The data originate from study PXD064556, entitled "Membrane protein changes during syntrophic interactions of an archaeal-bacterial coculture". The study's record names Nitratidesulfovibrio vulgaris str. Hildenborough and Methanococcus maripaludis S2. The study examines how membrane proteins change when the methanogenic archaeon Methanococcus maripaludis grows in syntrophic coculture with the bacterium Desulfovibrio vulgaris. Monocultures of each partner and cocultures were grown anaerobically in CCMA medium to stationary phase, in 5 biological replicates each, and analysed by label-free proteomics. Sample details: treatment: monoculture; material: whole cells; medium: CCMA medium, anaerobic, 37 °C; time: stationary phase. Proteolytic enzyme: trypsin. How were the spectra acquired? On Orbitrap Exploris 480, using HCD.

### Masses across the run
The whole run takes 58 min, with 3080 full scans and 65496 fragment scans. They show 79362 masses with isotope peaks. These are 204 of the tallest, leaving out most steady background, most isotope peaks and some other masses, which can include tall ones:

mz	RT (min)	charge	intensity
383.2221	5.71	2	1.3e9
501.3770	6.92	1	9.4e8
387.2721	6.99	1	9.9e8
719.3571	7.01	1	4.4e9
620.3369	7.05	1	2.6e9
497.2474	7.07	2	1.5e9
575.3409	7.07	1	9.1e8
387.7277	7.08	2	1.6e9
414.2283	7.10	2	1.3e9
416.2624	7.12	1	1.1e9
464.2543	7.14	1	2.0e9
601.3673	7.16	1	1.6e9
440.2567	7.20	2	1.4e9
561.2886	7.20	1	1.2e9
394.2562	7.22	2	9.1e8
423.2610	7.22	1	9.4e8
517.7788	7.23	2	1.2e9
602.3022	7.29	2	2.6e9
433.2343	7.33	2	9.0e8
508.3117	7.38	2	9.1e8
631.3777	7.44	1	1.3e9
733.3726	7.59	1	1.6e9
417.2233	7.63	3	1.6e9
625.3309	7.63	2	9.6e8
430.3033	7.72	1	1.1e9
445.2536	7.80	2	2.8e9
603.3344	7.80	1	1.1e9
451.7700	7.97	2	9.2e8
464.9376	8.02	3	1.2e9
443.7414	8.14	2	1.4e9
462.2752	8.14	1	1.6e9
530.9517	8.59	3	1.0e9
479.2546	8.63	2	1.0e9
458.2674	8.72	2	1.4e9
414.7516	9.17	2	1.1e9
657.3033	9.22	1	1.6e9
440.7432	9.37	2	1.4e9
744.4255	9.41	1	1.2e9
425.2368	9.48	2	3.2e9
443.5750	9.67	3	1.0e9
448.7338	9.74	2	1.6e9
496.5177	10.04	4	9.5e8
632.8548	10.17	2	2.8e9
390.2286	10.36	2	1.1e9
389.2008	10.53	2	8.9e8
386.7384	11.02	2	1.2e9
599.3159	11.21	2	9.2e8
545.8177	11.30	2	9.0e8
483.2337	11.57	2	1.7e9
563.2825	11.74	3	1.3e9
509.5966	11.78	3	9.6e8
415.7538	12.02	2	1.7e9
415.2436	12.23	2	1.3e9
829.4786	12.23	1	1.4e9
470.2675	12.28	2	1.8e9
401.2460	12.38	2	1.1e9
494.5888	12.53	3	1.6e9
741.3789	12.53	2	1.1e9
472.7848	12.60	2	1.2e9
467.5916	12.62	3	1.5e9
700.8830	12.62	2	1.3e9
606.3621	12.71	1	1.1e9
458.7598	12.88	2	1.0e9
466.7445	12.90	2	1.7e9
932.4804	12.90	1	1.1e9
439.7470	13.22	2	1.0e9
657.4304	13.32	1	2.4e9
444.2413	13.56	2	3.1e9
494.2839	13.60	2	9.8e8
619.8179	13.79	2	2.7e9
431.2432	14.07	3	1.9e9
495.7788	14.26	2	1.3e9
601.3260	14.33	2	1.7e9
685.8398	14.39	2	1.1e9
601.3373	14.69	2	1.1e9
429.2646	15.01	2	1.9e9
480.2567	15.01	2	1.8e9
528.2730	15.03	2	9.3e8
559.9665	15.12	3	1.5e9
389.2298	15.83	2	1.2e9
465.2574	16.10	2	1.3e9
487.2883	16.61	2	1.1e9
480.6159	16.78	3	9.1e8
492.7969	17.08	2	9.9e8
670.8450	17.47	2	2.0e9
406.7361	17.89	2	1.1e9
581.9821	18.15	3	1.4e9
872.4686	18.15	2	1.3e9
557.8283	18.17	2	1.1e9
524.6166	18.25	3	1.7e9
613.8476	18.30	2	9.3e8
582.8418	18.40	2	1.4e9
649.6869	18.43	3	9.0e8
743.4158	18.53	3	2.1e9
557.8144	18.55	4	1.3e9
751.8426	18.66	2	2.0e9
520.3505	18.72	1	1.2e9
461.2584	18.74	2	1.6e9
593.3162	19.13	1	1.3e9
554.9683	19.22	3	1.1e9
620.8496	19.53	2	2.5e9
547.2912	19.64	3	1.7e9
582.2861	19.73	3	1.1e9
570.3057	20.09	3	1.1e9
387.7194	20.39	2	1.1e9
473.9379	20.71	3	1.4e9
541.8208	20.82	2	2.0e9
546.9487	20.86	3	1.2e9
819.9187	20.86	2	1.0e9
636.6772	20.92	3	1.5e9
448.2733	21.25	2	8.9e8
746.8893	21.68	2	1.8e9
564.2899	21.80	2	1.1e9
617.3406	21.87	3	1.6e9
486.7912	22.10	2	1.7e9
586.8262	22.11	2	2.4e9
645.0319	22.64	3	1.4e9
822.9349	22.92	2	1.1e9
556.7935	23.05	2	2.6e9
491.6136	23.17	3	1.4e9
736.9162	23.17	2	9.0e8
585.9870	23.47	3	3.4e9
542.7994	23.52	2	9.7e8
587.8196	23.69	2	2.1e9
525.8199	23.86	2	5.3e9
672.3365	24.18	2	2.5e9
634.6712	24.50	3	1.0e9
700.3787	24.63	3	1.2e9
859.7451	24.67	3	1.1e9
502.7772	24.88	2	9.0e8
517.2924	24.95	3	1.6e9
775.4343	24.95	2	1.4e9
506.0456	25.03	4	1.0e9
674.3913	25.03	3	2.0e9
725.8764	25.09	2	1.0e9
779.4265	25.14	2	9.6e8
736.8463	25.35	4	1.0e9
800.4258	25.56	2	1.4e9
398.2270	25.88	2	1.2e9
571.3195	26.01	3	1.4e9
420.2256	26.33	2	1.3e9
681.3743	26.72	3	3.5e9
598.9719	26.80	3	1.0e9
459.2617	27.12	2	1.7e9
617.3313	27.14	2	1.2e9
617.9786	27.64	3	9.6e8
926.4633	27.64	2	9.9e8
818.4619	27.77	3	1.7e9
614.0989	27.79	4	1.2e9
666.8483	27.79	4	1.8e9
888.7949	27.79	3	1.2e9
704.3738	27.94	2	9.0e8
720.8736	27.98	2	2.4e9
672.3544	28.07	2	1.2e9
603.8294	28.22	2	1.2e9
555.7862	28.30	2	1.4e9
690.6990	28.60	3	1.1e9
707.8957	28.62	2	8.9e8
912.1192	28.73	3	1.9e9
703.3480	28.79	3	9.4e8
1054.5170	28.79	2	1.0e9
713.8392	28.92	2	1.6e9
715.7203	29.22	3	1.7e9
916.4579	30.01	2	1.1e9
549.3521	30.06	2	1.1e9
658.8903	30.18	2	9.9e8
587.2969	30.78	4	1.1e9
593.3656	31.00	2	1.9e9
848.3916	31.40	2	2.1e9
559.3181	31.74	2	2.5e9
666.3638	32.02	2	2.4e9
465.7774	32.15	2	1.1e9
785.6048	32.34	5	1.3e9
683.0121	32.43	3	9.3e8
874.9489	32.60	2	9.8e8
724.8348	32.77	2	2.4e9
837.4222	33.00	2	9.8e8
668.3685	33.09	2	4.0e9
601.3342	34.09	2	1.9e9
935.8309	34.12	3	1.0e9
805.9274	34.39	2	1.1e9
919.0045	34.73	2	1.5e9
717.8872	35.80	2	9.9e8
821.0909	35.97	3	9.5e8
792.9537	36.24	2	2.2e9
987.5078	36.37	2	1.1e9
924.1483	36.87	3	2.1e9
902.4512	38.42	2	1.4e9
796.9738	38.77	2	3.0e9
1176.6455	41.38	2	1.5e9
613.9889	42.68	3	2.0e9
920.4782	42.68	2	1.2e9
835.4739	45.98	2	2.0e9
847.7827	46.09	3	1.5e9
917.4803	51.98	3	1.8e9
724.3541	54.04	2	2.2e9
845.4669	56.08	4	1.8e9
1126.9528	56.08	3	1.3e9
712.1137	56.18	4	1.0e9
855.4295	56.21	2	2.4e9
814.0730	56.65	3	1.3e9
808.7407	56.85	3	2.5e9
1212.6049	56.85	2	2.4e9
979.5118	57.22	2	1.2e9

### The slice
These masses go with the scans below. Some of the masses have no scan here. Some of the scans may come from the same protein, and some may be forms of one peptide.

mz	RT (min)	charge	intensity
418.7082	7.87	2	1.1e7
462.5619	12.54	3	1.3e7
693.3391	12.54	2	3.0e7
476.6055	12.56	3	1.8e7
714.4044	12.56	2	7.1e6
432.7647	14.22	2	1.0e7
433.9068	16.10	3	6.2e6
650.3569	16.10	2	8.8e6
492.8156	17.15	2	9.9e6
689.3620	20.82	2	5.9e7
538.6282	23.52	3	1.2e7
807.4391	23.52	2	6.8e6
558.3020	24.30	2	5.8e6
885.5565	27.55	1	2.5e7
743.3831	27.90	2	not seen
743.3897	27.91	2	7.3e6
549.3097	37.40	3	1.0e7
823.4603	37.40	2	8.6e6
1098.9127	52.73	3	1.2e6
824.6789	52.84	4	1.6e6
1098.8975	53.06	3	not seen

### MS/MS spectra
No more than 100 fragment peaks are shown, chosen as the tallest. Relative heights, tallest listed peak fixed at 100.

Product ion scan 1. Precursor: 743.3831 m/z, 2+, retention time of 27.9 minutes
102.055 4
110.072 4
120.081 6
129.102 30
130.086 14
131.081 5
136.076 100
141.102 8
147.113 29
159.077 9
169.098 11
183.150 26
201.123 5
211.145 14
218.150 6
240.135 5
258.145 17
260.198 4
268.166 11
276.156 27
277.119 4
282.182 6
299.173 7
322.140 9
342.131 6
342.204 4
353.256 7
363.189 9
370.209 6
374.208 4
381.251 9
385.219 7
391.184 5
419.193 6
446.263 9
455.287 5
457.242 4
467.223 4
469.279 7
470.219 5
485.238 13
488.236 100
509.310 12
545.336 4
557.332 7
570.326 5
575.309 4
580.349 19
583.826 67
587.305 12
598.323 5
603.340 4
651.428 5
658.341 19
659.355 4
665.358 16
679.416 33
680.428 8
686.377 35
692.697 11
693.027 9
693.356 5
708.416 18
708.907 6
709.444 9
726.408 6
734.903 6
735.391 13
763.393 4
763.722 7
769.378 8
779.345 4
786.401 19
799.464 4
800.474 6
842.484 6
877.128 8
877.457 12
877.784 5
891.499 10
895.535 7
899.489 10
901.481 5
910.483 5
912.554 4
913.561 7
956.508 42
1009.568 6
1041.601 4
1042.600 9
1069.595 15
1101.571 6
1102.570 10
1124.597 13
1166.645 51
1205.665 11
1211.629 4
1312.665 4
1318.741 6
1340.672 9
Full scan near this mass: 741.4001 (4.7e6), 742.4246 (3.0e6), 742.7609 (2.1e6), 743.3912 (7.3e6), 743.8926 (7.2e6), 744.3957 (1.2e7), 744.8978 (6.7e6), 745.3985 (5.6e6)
Match: DLRPIIWNDSEK
Reliability: very likely
Protein: Putative methylthioribose-1-phosphate isomerase (aIF-2B I, Q6LWT8)
Fragment ions: y1 (147.11), y2 (276.16), y3 (363.19), b3 (385.22), y1-18 (129.10), y1-17 (130.09), y2-18 (258.15), a2 (201.12), imm E (102.06)

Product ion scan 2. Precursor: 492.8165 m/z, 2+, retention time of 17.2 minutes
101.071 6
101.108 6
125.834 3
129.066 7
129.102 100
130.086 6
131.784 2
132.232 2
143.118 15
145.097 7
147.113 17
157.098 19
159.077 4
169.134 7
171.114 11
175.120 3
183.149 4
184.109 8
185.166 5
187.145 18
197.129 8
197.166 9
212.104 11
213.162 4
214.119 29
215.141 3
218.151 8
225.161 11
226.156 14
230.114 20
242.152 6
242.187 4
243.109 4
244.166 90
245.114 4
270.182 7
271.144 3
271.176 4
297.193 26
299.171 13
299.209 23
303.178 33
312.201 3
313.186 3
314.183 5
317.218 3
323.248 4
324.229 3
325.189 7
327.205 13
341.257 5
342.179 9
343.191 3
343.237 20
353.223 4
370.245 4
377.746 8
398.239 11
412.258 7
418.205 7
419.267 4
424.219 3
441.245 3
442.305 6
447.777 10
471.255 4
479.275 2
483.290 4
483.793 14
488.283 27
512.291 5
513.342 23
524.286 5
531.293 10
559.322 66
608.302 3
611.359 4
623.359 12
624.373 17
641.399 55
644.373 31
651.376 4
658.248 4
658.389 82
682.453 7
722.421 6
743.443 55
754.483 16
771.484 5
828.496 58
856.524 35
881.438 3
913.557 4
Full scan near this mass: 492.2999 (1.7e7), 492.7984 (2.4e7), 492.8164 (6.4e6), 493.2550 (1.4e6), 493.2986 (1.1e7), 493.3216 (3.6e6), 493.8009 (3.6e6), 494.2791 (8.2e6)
Match: KLVLIDQR
Reliability: near certain
Protein: Putative methylthioribose-1-phosphate isomerase (aIF-2B I, Q6LWT8)
Fragment ions: y1 (175.12), y2 (303.18), y3 (418.21), y4 (531.29), y5 (644.37), y6 (743.44), y7 (856.52), b2 (242.19), b3 (341.26), b6 (682.45), b2-17 (225.16), b3-18 (323.25), b3-17 (324.23), a1 (101.11), imm Q (101.07)
Looks chimeric with: AGTIQAVVPK (2+, m/z 492.30): b2 (129.07), y1 (147.11), b3 (230.11), y2 (244.17), y3 (343.24), y4 (442.31), b5 (471.26), y5 (513.34), y6 (641.40), y7 (754.48)

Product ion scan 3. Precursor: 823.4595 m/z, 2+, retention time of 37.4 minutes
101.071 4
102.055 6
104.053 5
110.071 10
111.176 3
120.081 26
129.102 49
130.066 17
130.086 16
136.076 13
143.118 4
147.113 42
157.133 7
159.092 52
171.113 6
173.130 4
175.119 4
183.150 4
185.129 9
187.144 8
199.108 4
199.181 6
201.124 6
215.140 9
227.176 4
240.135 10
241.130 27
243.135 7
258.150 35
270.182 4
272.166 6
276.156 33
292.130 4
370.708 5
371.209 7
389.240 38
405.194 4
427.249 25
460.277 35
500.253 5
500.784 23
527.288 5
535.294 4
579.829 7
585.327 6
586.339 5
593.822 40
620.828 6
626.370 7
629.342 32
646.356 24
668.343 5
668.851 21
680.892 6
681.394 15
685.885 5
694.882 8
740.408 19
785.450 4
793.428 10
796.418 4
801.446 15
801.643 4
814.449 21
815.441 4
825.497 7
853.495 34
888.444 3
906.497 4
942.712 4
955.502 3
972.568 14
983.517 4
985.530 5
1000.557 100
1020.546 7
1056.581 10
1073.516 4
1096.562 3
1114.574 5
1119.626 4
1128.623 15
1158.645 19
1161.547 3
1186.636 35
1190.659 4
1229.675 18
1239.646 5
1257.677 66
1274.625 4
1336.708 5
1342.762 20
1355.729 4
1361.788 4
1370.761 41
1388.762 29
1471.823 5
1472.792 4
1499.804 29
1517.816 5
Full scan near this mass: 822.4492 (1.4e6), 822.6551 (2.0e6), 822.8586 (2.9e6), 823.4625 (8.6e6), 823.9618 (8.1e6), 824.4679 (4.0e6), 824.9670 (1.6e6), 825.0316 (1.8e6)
Match: TRPTAVNLFWALEK
Reliability: near certain
Protein: Putative methylthioribose-1-phosphate isomerase (aIF-2B I, Q6LWT8)
Fragment ions: y1 (147.11), y2 (276.16), y3 (389.24), y4 (460.28), y5 (646.36), y6 (793.43), y8 (1020.55), y9 (1119.63), y10 (1190.66), y12 (1388.76), y12(2+) (694.88), b6 (626.37), b7 (740.41), b7(2+) (370.71), b8 (853.50), b8(2+) (427.25), b9 (1000.56), b9(2+) (500.78), b10 (1186.64), b10(2+) (593.82), b11 (1257.68), b11(2+) (629.34), b12 (1370.76), b12(2+) (685.89), b13 (1499.80), y1-18 (129.10), y1-17 (130.09), b2-17 (241.13), b11-17(2+) (620.83), a8 (825.50), a9 (972.57), a10 (1158.65), a11 (1229.68), a12 (1342.76), precursor-18(2+) (814.45), int AV-28 (143.12), int AL-28 (157.13), int AV (171.11), int AL (185.13), int PT (199.11), int LE-28 (215.14), int LE (243.14), int WAL (371.21), int FWA (405.19), int WALE (500.25), imm E (102.06), imm F (120.08), imm W (159.09)

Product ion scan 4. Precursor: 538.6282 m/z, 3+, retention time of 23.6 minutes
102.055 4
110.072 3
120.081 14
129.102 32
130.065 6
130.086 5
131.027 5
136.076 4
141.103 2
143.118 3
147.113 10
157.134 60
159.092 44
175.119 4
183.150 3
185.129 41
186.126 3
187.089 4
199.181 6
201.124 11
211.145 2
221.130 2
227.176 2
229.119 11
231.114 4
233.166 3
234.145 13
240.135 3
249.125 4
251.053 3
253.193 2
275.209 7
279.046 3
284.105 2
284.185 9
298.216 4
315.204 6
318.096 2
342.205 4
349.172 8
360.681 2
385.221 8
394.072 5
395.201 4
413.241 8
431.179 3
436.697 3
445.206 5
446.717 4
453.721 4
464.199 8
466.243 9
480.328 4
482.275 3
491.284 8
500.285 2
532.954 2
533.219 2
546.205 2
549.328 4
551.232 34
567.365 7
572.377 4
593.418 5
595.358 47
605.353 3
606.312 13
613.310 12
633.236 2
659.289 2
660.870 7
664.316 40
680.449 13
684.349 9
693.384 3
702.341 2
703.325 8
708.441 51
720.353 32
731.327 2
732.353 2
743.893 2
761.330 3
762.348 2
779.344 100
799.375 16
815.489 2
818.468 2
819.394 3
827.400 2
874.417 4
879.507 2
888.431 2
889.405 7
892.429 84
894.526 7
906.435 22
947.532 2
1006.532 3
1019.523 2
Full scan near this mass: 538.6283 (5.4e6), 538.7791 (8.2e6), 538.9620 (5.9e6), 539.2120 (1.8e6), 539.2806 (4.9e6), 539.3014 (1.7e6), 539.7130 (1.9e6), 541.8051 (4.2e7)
Match: DLRPIIWNDSEKK
Reliability: near certain
Protein: Putative methylthioribose-1-phosphate isomerase (aIF-2B I, Q6LWT8)
Fragment ions: y1 (147.11), y2 (275.21), y4 (491.28), y5 (606.31), y6 (720.35), y6(2+) (360.68), y7 (906.44), y7(2+) (453.72), y8 (1019.52), y11(2+) (693.38), y12(3+) (500.29), b2 (229.12), b3 (385.22), b4 (482.28), b5 (595.36), b6 (708.44), b7 (894.53), y1-18 (129.10), y1-17 (130.09), y6-18 (702.34), y6-17 (703.33), y7-18 (888.43), y7-17 (889.41), y7-17(2+) (445.21), a2 (201.12), a5 (567.37), a6 (680.45), precursor-17(3+) (532.95), int LRPI (480.33), imm E (102.06), imm W (159.09)
Looks chimeric with: ALIDISDDSK (2+, m/z 538.78): b2 (185.13), y2 (234.15), b3 (298.22), y3 (349.17), b4 (413.24), y4 (464.20), y5 (551.23), y6 (664.32), y7 (779.34), y8 (892.43)

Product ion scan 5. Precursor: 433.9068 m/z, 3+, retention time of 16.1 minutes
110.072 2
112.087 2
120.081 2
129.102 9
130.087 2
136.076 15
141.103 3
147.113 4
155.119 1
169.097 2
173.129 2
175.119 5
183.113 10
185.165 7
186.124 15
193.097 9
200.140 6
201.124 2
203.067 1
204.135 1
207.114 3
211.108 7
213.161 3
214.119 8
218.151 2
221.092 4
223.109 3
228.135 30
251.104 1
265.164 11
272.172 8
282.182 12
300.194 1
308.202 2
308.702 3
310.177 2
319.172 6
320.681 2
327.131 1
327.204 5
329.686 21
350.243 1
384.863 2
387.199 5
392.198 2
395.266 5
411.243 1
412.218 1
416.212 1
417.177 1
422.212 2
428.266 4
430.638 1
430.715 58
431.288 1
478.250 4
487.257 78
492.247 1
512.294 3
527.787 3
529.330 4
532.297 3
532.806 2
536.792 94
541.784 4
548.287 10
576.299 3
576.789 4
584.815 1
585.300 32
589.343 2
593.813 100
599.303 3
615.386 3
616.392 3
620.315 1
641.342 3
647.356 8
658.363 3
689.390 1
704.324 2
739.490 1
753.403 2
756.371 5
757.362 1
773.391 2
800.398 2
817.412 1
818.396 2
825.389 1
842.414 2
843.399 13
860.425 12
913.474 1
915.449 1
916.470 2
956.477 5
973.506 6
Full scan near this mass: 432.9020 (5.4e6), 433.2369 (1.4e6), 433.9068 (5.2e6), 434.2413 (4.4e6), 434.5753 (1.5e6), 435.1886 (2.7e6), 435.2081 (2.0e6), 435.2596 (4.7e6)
Match: INVLSDETRPR
Reliability: near certain
Protein: Putative methylthioribose-1-phosphate isomerase (aIF-2B I, Q6LWT8)
Fragment ions: y1 (175.12), y2 (272.17), y4(2+) (265.16), y5 (658.36), y5(2+) (329.69), y6 (773.39), y6(2+) (387.20), y7 (860.43), y7(2+) (430.72), y8 (973.51), y8(2+) (487.26), y9(2+) (536.79), y10(2+) (593.81), b2 (228.14), b3 (327.20), y3-17 (411.24), y4-17 (512.29), y5-17 (641.34), y5-18(2+) (320.68), y6-17 (756.37), y7-18 (842.41), y7-17 (843.40), y8-17 (956.48), y8-18(2+) (478.25), y9-18(2+) (527.79), y10-17(2+) (585.30), b2-17 (211.11), b3-17 (310.18), a2 (200.14), int LS-28 (173.13), int LS-18 (183.11), int VL-28 (185.17), int NV-28 (186.12), int LS (201.12), int SD (203.07), int VL (213.16), int NV (214.12), int VLS-18 (282.18), int VLS (300.19), imm R-17 (112.09)

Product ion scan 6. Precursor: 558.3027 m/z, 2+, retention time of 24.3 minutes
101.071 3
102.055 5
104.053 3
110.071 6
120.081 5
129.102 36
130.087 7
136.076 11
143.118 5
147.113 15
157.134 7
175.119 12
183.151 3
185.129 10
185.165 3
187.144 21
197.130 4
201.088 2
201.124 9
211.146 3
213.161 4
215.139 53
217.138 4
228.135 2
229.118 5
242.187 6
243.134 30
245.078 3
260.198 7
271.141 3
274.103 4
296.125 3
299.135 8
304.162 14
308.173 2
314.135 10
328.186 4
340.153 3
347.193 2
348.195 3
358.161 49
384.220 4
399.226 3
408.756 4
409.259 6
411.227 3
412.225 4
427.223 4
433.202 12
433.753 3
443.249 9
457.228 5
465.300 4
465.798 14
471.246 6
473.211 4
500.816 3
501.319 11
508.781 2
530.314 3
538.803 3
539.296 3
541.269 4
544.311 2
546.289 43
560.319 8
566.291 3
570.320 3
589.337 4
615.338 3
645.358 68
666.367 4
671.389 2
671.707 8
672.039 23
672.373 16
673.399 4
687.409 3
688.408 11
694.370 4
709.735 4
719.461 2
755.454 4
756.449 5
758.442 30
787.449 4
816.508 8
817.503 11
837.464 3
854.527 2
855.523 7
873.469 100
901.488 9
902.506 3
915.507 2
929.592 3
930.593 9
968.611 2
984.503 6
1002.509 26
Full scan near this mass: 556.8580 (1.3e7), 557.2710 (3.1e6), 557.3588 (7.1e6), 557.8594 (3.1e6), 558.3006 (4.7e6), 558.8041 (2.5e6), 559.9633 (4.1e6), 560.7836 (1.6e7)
Match: LEDIVIEER
Reliability: near certain
Protein: Putative methylthioribose-1-phosphate isomerase (aIF-2B I, Q6LWT8)
Fragment ions: y1 (175.12), y2 (304.16), y3 (433.20), y4 (546.29), y5 (645.36), y6 (758.44), y7 (873.47), y8 (1002.51), b2 (243.13), b3 (358.16), b4 (471.25), b5 (570.32), y8-18 (984.50), b3-18 (340.15), a2 (215.14), a4 (443.25), int IV-28 (185.17), int DI-28 (201.12), int IV (213.16), int DI (229.12), int ED (245.08), int DIV (328.19), int EDIV (457.23), imm E (102.06)

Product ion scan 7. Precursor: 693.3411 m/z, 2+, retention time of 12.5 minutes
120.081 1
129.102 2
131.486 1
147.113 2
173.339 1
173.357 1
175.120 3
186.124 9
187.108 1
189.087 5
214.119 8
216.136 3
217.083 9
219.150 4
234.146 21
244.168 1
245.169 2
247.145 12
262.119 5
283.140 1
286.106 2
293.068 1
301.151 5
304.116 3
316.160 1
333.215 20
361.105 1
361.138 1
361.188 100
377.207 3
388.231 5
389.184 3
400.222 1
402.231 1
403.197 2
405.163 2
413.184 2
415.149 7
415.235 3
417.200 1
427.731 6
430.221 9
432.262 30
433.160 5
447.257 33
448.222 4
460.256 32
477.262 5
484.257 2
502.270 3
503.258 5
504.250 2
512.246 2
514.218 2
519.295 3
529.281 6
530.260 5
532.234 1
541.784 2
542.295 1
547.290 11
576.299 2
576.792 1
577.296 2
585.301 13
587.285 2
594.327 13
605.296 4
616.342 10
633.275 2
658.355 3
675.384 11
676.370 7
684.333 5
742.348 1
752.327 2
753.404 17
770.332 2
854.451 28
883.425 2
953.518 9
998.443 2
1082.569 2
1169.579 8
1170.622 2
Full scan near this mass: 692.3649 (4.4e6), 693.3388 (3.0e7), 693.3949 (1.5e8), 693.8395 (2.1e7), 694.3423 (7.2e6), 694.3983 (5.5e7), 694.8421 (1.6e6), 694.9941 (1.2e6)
Match: SESEVTHIDNVR
Reliability: near certain
Protein: Putative methylthioribose-1-phosphate isomerase (aIF-2B I, Q6LWT8)
Fragment ions: y1 (175.12), y3 (388.23), y4 (503.26), y5 (616.34), y6 (753.40), y6(2+) (377.21), y7 (854.45), y7(2+) (427.73), y8 (953.52), y8(2+) (477.26), y9 (1082.57), y9(2+) (541.78), y10 (1169.58), y10(2+) (585.30), b2 (217.08), b3 (304.12), b4 (433.16), b5 (532.23), b6 (633.28), b7 (770.33), b8 (883.43), b9 (998.44), y10-18(2+) (576.30), y10-17(2+) (576.79), b3-18 (286.11), b4-18 (415.15), b5-18 (514.22), b7-18 (752.33), a2 (189.09), a4 (405.16), precursor-18(2+) (684.33), int SEVT (417.20)

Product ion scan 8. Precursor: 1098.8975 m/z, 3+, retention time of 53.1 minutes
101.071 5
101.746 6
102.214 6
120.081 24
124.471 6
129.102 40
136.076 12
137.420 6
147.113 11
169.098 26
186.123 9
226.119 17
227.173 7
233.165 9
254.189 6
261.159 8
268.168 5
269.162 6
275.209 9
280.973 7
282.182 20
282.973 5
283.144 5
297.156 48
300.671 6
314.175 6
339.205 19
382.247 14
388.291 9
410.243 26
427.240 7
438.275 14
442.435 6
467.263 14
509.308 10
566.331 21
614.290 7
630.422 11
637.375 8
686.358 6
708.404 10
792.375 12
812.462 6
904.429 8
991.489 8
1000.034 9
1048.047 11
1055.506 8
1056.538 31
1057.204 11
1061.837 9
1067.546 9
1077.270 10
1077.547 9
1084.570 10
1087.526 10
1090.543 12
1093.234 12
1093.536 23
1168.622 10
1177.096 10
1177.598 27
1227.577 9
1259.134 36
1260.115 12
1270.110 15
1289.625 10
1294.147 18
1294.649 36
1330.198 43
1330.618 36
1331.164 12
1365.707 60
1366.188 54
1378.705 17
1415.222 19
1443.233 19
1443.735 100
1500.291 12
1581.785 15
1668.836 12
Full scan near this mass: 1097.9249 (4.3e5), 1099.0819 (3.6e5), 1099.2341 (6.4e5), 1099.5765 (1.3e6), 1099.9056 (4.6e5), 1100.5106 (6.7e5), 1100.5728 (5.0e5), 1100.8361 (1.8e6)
Match: GAPAIGVAAAYGMALAELNGEDMEKAYLELKK
Reliability: very likely
Protein: Putative methylthioribose-1-phosphate isomerase (aIF-2B I, Q6LWT8)
Fragment ions: y1 (147.11), y2 (275.21), y3 (388.29), y5 (630.42), y21(2+) (1177.10), y23(2+) (1294.15), y27(2+) (1443.23), b3 (226.12), b4 (297.16), b5 (410.24), b6 (467.26), b7 (566.33), b8 (637.38), b9 (708.40), y1-18 (129.10), a2 (101.07), a4 (269.16), a5 (382.25), precursor-17(3+) (1093.23), int PAI (282.18), int LAE (314.18), int PAIG (339.21), int PAIGV (438.28), int PAIGVA (509.31), imm Y (136.08), y23(2+)+i (1294.65)

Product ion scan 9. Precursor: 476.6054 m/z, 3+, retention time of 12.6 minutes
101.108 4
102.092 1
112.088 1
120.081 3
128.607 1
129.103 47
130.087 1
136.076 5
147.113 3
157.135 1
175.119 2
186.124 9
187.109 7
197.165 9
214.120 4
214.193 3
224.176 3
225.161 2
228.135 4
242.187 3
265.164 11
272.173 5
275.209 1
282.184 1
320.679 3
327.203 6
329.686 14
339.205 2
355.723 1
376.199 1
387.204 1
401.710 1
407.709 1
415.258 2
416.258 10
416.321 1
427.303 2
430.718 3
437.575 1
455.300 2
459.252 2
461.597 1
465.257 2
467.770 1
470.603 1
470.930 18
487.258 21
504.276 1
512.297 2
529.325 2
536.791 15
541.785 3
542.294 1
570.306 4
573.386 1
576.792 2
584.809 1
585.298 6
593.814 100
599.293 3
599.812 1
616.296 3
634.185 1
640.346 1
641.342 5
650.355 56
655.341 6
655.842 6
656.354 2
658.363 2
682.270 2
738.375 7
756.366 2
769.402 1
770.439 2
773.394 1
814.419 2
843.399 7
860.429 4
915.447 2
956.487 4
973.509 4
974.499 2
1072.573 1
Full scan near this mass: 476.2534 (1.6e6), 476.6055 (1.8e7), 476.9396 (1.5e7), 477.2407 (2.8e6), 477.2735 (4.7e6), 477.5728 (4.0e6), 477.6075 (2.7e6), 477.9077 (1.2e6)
Compared with scan 5, this peptide measures about 128.10 Da heavier. Recurring here: scan 5's y6, y6(2+), y7, y7(2+), y8, y8(2+), y9(2+) and y10(2+). Shifted by that mass: scan 5's b3 to 455.30 (b4 here).
Match: KINVLSDETRPR
Reliability: near certain
Protein: Putative methylthioribose-1-phosphate isomerase (aIF-2B I, Q6LWT8)
Fragment ions: y1 (175.12), y2 (272.17), y4 (529.33), y4(2+) (265.16), y5 (658.36), y5(2+) (329.69), y6 (773.39), y6(2+) (387.20), y7 (860.43), y7(2+) (430.72), y8 (973.51), y8(2+) (487.26), y9 (1072.57), y9(2+) (536.79), y10(2+) (593.81), y11(2+) (650.36), b2 (242.19), b4 (455.30), b7 (770.44), y4-17 (512.30), y5-18 (640.35), y5-17 (641.34), y5-18(2+) (320.68), y6-17 (756.37), y7-17 (843.40), y8-17 (956.49), y10-18(2+) (584.81), y10-17(2+) (585.30), b2-18 (224.18), b2-17 (225.16), b3-17 (339.21), b10-17(2+) (570.31), a1 (101.11), a2 (214.19), a4 (427.30), precursor-18(3+) (470.60), precursor-17(3+) (470.93), int NV-28 (186.12), int NV (214.12), int IN (228.14), int INV (327.20), imm R-17 (112.09)

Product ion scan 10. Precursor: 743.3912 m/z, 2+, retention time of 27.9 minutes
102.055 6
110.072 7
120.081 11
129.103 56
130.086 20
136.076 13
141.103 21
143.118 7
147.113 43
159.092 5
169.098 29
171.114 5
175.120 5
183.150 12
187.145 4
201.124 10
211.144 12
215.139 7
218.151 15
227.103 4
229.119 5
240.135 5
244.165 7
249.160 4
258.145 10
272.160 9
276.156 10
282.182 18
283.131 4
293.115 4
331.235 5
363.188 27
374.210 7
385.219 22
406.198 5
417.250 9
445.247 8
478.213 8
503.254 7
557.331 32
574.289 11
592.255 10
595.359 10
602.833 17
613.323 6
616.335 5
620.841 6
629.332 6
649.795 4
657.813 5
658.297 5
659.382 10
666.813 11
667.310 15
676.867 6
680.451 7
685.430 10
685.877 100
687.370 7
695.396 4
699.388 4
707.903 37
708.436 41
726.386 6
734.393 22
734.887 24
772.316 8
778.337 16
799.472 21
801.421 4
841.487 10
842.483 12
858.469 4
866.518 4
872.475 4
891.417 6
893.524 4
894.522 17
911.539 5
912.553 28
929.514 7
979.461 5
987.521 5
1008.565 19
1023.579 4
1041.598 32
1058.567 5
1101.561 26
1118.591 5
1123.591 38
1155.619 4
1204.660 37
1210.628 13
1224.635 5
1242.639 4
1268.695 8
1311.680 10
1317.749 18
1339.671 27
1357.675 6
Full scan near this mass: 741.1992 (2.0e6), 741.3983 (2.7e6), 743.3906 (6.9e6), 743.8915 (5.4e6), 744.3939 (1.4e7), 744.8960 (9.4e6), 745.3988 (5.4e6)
The same precursor as scan 1 and at about the same time. Recurring here: that scan's b3, y1, y2 and y3.
Match: DLRPIIWNDSEK
Reliability: near certain
Protein: Putative methylthioribose-1-phosphate isomerase (aIF-2B I, Q6LWT8)
Fragment ions: y1 (147.11), y2 (276.16), y3 (363.19), y4 (478.21), y5 (592.26), y6 (778.34), y7 (891.42), y9 (1101.56), y10(2+) (629.33), y11(2+) (685.88), b2 (229.12), b3 (385.22), b5 (595.36), b6 (708.44), b7 (894.52), b8 (1008.57), b9 (1123.59), b10 (1210.63), b11 (1339.67), y1-18 (129.10), y1-17 (130.09), y2-18 (258.15), y11-18(2+) (676.87), a2 (201.12), a6 (680.45), a11 (1311.68), int PI-28 (183.15), int PI (211.14), imm E (102.06), imm W (159.09)

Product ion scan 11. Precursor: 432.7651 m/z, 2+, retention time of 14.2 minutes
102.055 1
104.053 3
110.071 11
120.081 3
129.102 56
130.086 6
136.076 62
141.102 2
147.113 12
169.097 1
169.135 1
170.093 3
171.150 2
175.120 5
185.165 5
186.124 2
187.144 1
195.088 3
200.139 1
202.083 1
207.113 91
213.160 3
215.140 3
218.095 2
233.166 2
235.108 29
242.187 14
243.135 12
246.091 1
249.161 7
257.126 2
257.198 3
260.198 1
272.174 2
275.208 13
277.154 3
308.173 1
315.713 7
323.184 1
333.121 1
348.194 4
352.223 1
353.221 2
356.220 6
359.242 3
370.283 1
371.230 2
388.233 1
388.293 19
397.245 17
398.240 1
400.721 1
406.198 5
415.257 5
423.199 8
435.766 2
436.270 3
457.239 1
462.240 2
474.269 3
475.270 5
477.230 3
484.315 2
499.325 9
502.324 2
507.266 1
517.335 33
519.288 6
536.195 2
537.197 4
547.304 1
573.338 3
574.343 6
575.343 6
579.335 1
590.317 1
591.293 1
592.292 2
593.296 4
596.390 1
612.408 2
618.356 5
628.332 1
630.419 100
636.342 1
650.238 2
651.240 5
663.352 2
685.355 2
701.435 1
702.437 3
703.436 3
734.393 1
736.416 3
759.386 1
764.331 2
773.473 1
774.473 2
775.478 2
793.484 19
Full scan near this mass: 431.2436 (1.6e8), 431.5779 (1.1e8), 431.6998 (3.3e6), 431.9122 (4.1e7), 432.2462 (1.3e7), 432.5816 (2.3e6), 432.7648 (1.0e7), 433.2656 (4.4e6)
Relative to scan 8, this peptide measures about 2430.16 Da lighter. The peaks in common include scan 8's y1, y2, y3 and y5.
Match: AYLELKK
Reliability: near certain
Protein: Putative methylthioribose-1-phosphate isomerase (aIF-2B I, Q6LWT8)
Fragment ions: y1 (147.11), y2 (275.21), y3 (388.29), y4 (517.34), y5 (630.42), y5(2+) (315.71), y6 (793.48), y6(2+) (397.25), b2 (235.11), b3 (348.19), b4 (477.23), b5 (590.32), y1-18 (129.10), y1-17 (130.09), y2-18 (257.20), y3-18 (370.28), y4-18 (499.33), y5-18 (612.41), y6-18 (775.48), a2 (207.11), int LE-28 (215.14), int LK (242.19), int LE (243.14), int YL-28 (249.16), int YL (277.15), int ELK-18 (353.22), int LEL (356.22), int ELK (371.23), int YLE (406.20), int LELK (484.32), imm E (102.06), imm Y (136.08)
Looks chimeric with: HGIDPAKVDAIR (3+, m/z 431.24): y1 (175.12), b2 (195.09), b3 (308.17), y3 (359.24), b4 (423.20), y4 (474.27), y5 (573.34), b6 (591.29), y6 (701.44)

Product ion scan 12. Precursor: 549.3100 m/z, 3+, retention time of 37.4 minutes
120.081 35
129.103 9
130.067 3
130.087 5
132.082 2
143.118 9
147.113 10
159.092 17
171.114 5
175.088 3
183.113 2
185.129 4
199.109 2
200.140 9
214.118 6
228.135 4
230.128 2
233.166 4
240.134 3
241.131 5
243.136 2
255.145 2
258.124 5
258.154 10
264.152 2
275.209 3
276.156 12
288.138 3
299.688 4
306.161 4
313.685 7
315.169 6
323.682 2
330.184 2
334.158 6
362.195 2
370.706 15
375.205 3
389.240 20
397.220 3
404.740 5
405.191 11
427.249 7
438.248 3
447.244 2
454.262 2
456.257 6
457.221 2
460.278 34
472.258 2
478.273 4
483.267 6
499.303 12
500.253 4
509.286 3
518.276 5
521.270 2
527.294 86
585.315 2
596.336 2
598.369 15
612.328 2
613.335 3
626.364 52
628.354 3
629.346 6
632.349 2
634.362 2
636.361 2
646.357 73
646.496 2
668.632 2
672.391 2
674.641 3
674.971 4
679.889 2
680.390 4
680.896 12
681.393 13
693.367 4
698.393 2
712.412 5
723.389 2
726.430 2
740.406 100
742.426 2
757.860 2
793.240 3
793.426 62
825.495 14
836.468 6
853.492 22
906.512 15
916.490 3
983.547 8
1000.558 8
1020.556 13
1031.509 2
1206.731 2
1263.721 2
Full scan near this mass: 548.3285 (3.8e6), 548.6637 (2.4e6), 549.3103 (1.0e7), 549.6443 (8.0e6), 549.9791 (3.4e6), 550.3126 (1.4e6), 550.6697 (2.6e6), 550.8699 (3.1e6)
Same neutral mass as scan 3, in a different charge state and at about the same time. Recurring here: that scan's b11(2+), y1, y2, y3, y4, y5, y6 and y8.
Match: TRPTAVNLFWALEK
Reliability: near certain
Protein: Putative methylthioribose-1-phosphate isomerase (aIF-2B I, Q6LWT8)
Fragment ions: y1 (147.11), y2 (276.16), y3 (389.24), y4 (460.28), y5 (646.36), y5(2+) (323.68), y6 (793.43), y6(2+) (397.22), y7 (906.51), y8 (1020.56), b2 (258.15), b4 (456.26), b5 (527.29), b5(2+) (264.15), b6 (626.36), b6(2+) (313.69), b7 (740.41), b7(2+) (370.71), b8 (853.49), b8(2+) (427.25), b9 (1000.56), b11(2+) (629.35), y1-18 (129.10), y1-17 (130.09), y2-17(2+) (130.07), y5-17(2+) (315.17), b2-17 (241.13), b4-18 (438.25), b5-18 (509.29), b5-18(2+) (255.15), b7-17(2+) (362.20), b8-17 (836.47), b10-17(2+) (585.32), a5 (499.30), a6 (598.37), a7 (712.41), a8 (825.50), int AV-28 (143.12), int AV (171.11), int AL (185.13), int PT (199.11), int NL-28 (200.14), int VN (214.12), int NL (228.14), int WA-28 (230.13), int LE (243.14), int WA (258.12), int FW-28 (306.16), int FW (334.16), int NLF (375.21), int FWA (405.19), int WALE (500.25), int LFWA (518.28), imm F (120.08), imm W (159.09)

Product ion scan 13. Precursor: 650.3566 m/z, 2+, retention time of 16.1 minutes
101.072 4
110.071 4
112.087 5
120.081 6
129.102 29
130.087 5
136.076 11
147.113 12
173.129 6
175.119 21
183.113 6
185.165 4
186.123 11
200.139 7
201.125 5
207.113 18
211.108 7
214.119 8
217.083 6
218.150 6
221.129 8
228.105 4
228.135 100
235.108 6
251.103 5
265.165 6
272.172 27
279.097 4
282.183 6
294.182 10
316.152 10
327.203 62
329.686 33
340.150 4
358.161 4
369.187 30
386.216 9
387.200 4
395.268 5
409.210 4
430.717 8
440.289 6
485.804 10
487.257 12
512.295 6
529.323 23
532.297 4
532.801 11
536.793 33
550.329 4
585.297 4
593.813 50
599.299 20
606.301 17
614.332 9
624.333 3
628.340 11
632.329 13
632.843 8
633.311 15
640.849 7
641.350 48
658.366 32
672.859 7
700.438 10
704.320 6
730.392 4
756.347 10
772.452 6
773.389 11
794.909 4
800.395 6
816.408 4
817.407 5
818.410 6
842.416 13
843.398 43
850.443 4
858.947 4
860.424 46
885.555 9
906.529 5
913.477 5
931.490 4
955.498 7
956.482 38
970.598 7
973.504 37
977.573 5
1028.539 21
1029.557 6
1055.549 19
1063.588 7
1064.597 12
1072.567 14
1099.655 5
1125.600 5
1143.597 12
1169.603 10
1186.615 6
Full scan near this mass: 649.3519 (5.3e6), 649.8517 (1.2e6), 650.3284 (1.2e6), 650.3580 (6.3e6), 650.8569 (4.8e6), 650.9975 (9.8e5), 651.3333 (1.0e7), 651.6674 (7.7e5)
Same neutral mass as scan 5, at another charge and at about the same time. Recurring here: scan 5's y6, y6(2+), y7, y7(2+), y8, y8(2+), y9(2+) and y10(2+).
Match: INVLSDETRPR
Reliability: near certain
Protein: Putative methylthioribose-1-phosphate isomerase (aIF-2B I, Q6LWT8)
Fragment ions: y1 (175.12), y2 (272.17), y4 (529.32), y5 (658.37), y5(2+) (329.69), y6 (773.39), y6(2+) (387.20), y7 (860.42), y7(2+) (430.72), y8 (973.50), y8(2+) (487.26), y9 (1072.57), y9(2+) (536.79), y10 (1186.62), y10(2+) (593.81), b2 (228.14), b3 (327.20), b4 (440.29), b9 (1028.54), b10 (1125.60), y4-17 (512.30), y7-18 (842.42), y7-17 (843.40), y8-18 (955.50), y8-17 (956.48), y9-17 (1055.55), y10-17 (1169.60), y10-17(2+) (585.30), b2-17 (211.11), b6-18 (624.33), a2 (200.14), precursor-18(2+) (641.35), int LS-28 (173.13), int LS-18 (183.11), int NV-28 (186.12), int LS (201.13), int NV (214.12), int LSD (316.15), imm R-17 (112.09)

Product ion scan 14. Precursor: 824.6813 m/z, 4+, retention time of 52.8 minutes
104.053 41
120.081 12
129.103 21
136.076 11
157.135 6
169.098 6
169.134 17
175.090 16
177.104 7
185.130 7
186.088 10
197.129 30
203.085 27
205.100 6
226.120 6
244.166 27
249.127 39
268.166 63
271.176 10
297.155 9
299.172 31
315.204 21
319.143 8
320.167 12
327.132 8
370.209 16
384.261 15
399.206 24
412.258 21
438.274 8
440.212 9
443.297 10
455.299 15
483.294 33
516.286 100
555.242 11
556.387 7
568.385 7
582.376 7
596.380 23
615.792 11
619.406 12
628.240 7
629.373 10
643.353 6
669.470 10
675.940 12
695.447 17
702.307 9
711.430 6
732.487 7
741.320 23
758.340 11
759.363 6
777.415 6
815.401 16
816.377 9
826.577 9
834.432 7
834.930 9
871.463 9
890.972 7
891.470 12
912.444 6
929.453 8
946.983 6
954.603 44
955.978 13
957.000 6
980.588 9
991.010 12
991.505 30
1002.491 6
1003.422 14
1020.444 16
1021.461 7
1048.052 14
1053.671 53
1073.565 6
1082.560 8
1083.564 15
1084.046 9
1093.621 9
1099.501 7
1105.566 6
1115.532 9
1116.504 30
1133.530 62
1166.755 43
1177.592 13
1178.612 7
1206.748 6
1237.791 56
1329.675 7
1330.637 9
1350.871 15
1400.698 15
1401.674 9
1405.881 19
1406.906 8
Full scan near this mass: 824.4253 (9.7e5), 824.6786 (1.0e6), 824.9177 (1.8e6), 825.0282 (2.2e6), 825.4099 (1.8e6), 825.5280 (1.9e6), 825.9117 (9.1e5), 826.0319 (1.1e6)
Relative to scan 8, this peptide measures about 1.03 Da heavier. Recurring here: scan 8's b3 and b4. Moved by the same mass, divided by the ion's charge: that scan's y21(2+) to 1177.59.
Match: GAPAIGVAAAYGMALAELN[Deamidated]GEDMEKAYLELKK
Reliability: toss-up
Protein: Putative methylthioribose-1-phosphate isomerase (aIF-2B I, Q6LWT8), if the peptide is right
Fragment ions: y13(2+) (777.42), y14(2+) (834.93), y15(2+) (891.47), y16(2+) (955.98), y17(2+) (991.51), y18(2+) (1048.05), y19(2+) (1083.56), y21(2+) (1177.59), b3 (226.12), b4 (297.16), y1-18 (129.10), y16-18(2+) (946.98), imm M (104.05), imm Y (136.08)

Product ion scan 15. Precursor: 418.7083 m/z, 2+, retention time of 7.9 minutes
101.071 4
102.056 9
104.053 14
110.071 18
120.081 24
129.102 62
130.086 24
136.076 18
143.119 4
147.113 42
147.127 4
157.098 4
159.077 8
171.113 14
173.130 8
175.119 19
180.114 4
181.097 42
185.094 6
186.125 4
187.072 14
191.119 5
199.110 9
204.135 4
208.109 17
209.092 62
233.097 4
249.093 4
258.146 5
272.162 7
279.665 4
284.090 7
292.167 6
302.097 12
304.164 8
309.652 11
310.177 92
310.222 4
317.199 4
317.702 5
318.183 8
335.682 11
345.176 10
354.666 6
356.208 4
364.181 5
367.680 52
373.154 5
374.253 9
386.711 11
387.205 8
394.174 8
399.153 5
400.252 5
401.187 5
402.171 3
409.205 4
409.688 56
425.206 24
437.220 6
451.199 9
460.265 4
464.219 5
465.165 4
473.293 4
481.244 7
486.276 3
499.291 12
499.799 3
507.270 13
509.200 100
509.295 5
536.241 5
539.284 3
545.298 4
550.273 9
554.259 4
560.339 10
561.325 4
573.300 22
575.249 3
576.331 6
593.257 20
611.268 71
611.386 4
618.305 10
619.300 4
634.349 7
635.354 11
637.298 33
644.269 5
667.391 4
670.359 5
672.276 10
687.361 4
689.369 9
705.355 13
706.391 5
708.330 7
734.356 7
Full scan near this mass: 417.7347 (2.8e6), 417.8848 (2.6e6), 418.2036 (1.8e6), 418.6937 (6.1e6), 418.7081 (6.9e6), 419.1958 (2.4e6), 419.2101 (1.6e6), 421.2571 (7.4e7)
Match: FAHYNGK
Reliability: very likely
Protein: Putative methylthioribose-1-phosphate isomerase (aIF-2B I, Q6LWT8)
Fragment ions: y1 (147.11), y2 (204.14), y3 (318.18), y4 (481.24), y5 (618.31), y5(2+) (309.65), y6(2+) (345.18), y1-18 (129.10), y1-17 (130.09), y2-18 (186.13), y4-17 (464.22), b6-18 (672.28), a2 (191.12), imm H (110.07), imm F (120.08), imm Y (136.08)

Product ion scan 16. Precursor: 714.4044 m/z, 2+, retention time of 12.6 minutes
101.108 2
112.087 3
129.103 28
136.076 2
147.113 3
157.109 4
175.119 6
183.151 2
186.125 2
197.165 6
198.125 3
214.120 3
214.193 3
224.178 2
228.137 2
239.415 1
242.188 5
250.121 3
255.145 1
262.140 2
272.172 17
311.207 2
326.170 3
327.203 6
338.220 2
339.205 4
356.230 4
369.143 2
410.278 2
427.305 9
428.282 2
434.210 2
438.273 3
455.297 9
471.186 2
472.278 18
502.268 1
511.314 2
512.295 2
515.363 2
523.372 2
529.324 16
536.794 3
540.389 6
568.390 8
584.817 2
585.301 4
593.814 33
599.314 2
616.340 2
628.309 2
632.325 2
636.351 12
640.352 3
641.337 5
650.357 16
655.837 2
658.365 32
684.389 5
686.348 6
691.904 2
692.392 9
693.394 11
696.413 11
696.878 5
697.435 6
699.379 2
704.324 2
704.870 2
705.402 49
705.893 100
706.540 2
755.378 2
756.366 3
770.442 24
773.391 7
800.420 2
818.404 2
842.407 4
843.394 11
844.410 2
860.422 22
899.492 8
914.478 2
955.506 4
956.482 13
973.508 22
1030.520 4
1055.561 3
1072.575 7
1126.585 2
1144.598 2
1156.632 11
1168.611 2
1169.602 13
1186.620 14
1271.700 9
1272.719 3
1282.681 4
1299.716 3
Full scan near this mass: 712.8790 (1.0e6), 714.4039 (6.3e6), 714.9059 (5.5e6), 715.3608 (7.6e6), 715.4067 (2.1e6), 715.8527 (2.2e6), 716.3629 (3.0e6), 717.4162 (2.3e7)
Same neutral mass as scan 9, in a different charge state and at about the same time. Recurring here: that scan's y5, y6, y7, y8, y9, y9(2+), y10(2+) and y11(2+).
Match: KINVLSDETRPR
Reliability: near certain
Protein: Putative methylthioribose-1-phosphate isomerase (aIF-2B I, Q6LWT8)
Fragment ions: y1 (175.12), y2 (272.17), y4 (529.32), y5 (658.37), y6 (773.39), y7 (860.42), y8 (973.51), y9 (1072.58), y9(2+) (536.79), y10 (1186.62), y10(2+) (593.81), y11 (1299.72), y11(2+) (650.36), b2 (242.19), b3 (356.23), b4 (455.30), b7 (770.44), b8 (899.49), b10 (1156.63), y1-18 (157.11), y2-17 (255.15), y4-18 (511.31), y4-17 (512.30), y5-18 (640.35), y5-17 (641.34), y6-18 (755.38), y6-17 (756.37), y7-18 (842.41), y7-17 (843.39), y8-18 (955.51), y8-17 (956.48), y9-17 (1055.56), y10-18 (1168.61), y10-17 (1169.60), y10-17(2+) (585.30), y11-17 (1282.68), b2-18 (224.18), b3-18 (338.22), b3-17 (339.21), b4-17 (438.27), a1 (101.11), a2 (214.19), a4 (427.31), precursor-18(2+) (705.40), precursor-17(2+) (705.89), int NV-28 (186.13), int NV (214.12), int IN (228.14), int INV (327.20), imm R-17 (112.09)

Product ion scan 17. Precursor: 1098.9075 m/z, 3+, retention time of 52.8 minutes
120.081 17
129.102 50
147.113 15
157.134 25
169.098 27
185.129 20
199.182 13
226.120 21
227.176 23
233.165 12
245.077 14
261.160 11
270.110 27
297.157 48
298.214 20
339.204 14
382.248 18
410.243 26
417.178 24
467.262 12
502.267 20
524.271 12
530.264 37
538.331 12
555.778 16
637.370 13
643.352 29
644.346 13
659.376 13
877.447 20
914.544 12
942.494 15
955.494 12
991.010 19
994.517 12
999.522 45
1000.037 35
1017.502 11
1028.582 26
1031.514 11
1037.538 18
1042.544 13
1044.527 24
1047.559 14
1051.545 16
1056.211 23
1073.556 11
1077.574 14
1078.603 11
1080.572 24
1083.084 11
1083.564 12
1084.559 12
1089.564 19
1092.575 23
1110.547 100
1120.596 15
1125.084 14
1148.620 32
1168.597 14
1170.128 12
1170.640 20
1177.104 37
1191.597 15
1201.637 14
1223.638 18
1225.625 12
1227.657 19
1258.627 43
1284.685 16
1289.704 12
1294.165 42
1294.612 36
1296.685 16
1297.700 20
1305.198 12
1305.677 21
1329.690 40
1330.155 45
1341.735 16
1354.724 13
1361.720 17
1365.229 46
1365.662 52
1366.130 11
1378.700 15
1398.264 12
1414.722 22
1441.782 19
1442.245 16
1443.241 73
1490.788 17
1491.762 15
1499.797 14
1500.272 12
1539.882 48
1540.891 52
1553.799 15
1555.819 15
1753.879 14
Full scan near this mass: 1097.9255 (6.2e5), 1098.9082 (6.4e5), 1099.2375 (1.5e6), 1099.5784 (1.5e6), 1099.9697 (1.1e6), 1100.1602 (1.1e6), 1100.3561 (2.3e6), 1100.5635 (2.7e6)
The same precursor as scan 8 and at about the same time. Shared peaks include that scan's b4, b5, b6, b8, y1, y21(2+), y23(2+) and y27(2+).
Match: GAPAIGVAAAYGMALAELNGEDMEKAYLELKK
Reliability: very likely
Protein: Putative methylthioribose-1-phosphate isomerase (aIF-2B I, Q6LWT8)
Fragment ions: y1 (147.11), y13 (1553.80), y16(2+) (955.49), y17(2+) (991.01), y18(2+) (1047.56), y19(2+) (1083.08), y21(2+) (1177.10), y22(2+) (1258.63), y23(2+) (1294.17), y24(2+) (1329.69), y26(2+) (1414.72), y27(2+) (1443.24), y28(2+) (1499.80), y30(3+) (1056.21), b3 (226.12), b4 (297.16), b5 (410.24), b6 (467.26), b8 (637.37), b11 (942.49), b12 (999.52), y1-18 (129.10), y21-17(2+) (1168.60), y28-18(2+) (1490.79), b15-18 (1296.69), a5 (382.25), int PAIG (339.20), b15-18+i (1297.70)
Looks chimeric with: ILALSSVGSLREDVVPGDFLIPNDFLEFTK (3+, m/z 1097.93): b2 (227.18), b3 (298.21), y4 (524.27), y9 (1110.55), y10 (1223.64), b15 (1539.88)

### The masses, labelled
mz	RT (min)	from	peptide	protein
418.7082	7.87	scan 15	FAHYNGK	aIF-2B I
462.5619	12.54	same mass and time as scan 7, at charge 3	SESEVTHIDNVR	aIF-2B I
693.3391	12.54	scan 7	SESEVTHIDNVR	aIF-2B I
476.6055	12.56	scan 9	KINVLSDETRPR	aIF-2B I
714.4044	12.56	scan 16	KINVLSDETRPR	aIF-2B I
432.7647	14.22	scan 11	AYLELKK	aIF-2B I
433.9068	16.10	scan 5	INVLSDETRPR	aIF-2B I
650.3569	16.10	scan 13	INVLSDETRPR	aIF-2B I
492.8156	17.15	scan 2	KLVLIDQR	aIF-2B I
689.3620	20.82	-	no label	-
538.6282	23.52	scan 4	DLRPIIWNDSEKK	aIF-2B I
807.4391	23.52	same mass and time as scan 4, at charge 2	DLRPIIWNDSEKK	aIF-2B I
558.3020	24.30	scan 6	LEDIVIEER	aIF-2B I
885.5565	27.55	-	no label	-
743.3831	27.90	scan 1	DLRPIIWNDSEK	aIF-2B I
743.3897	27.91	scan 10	DLRPIIWNDSEK	aIF-2B I
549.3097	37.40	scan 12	TRPTAVNLFWALEK	aIF-2B I
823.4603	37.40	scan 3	TRPTAVNLFWALEK	aIF-2B I
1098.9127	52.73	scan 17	GAPAIGVAAAYGMALAELNGEDMEKAYLELKK	aIF-2B I
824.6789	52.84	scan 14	GAPAIGVAAAYGMALAELN[Deamidated]GEDMEKAYLELKK (uncertain)	aIF-2B I, if the peptide is right
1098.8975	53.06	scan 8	GAPAIGVAAAYGMALAELNGEDMEKAYLELKK	aIF-2B I

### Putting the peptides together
- Scans 1, 2, 3, 4, 5, 6, 7, 8, 9, 10, 11, 12, 13, 15, 16 and 17: 11 peptides of Putative methylthioribose-1-phosphate isomerase (aIF-2B I, Q6LWT8). These scans cover residues 4-23, 51-96, 162-180 and 266-286 of its 321 residues. Scan 14 may belong here too.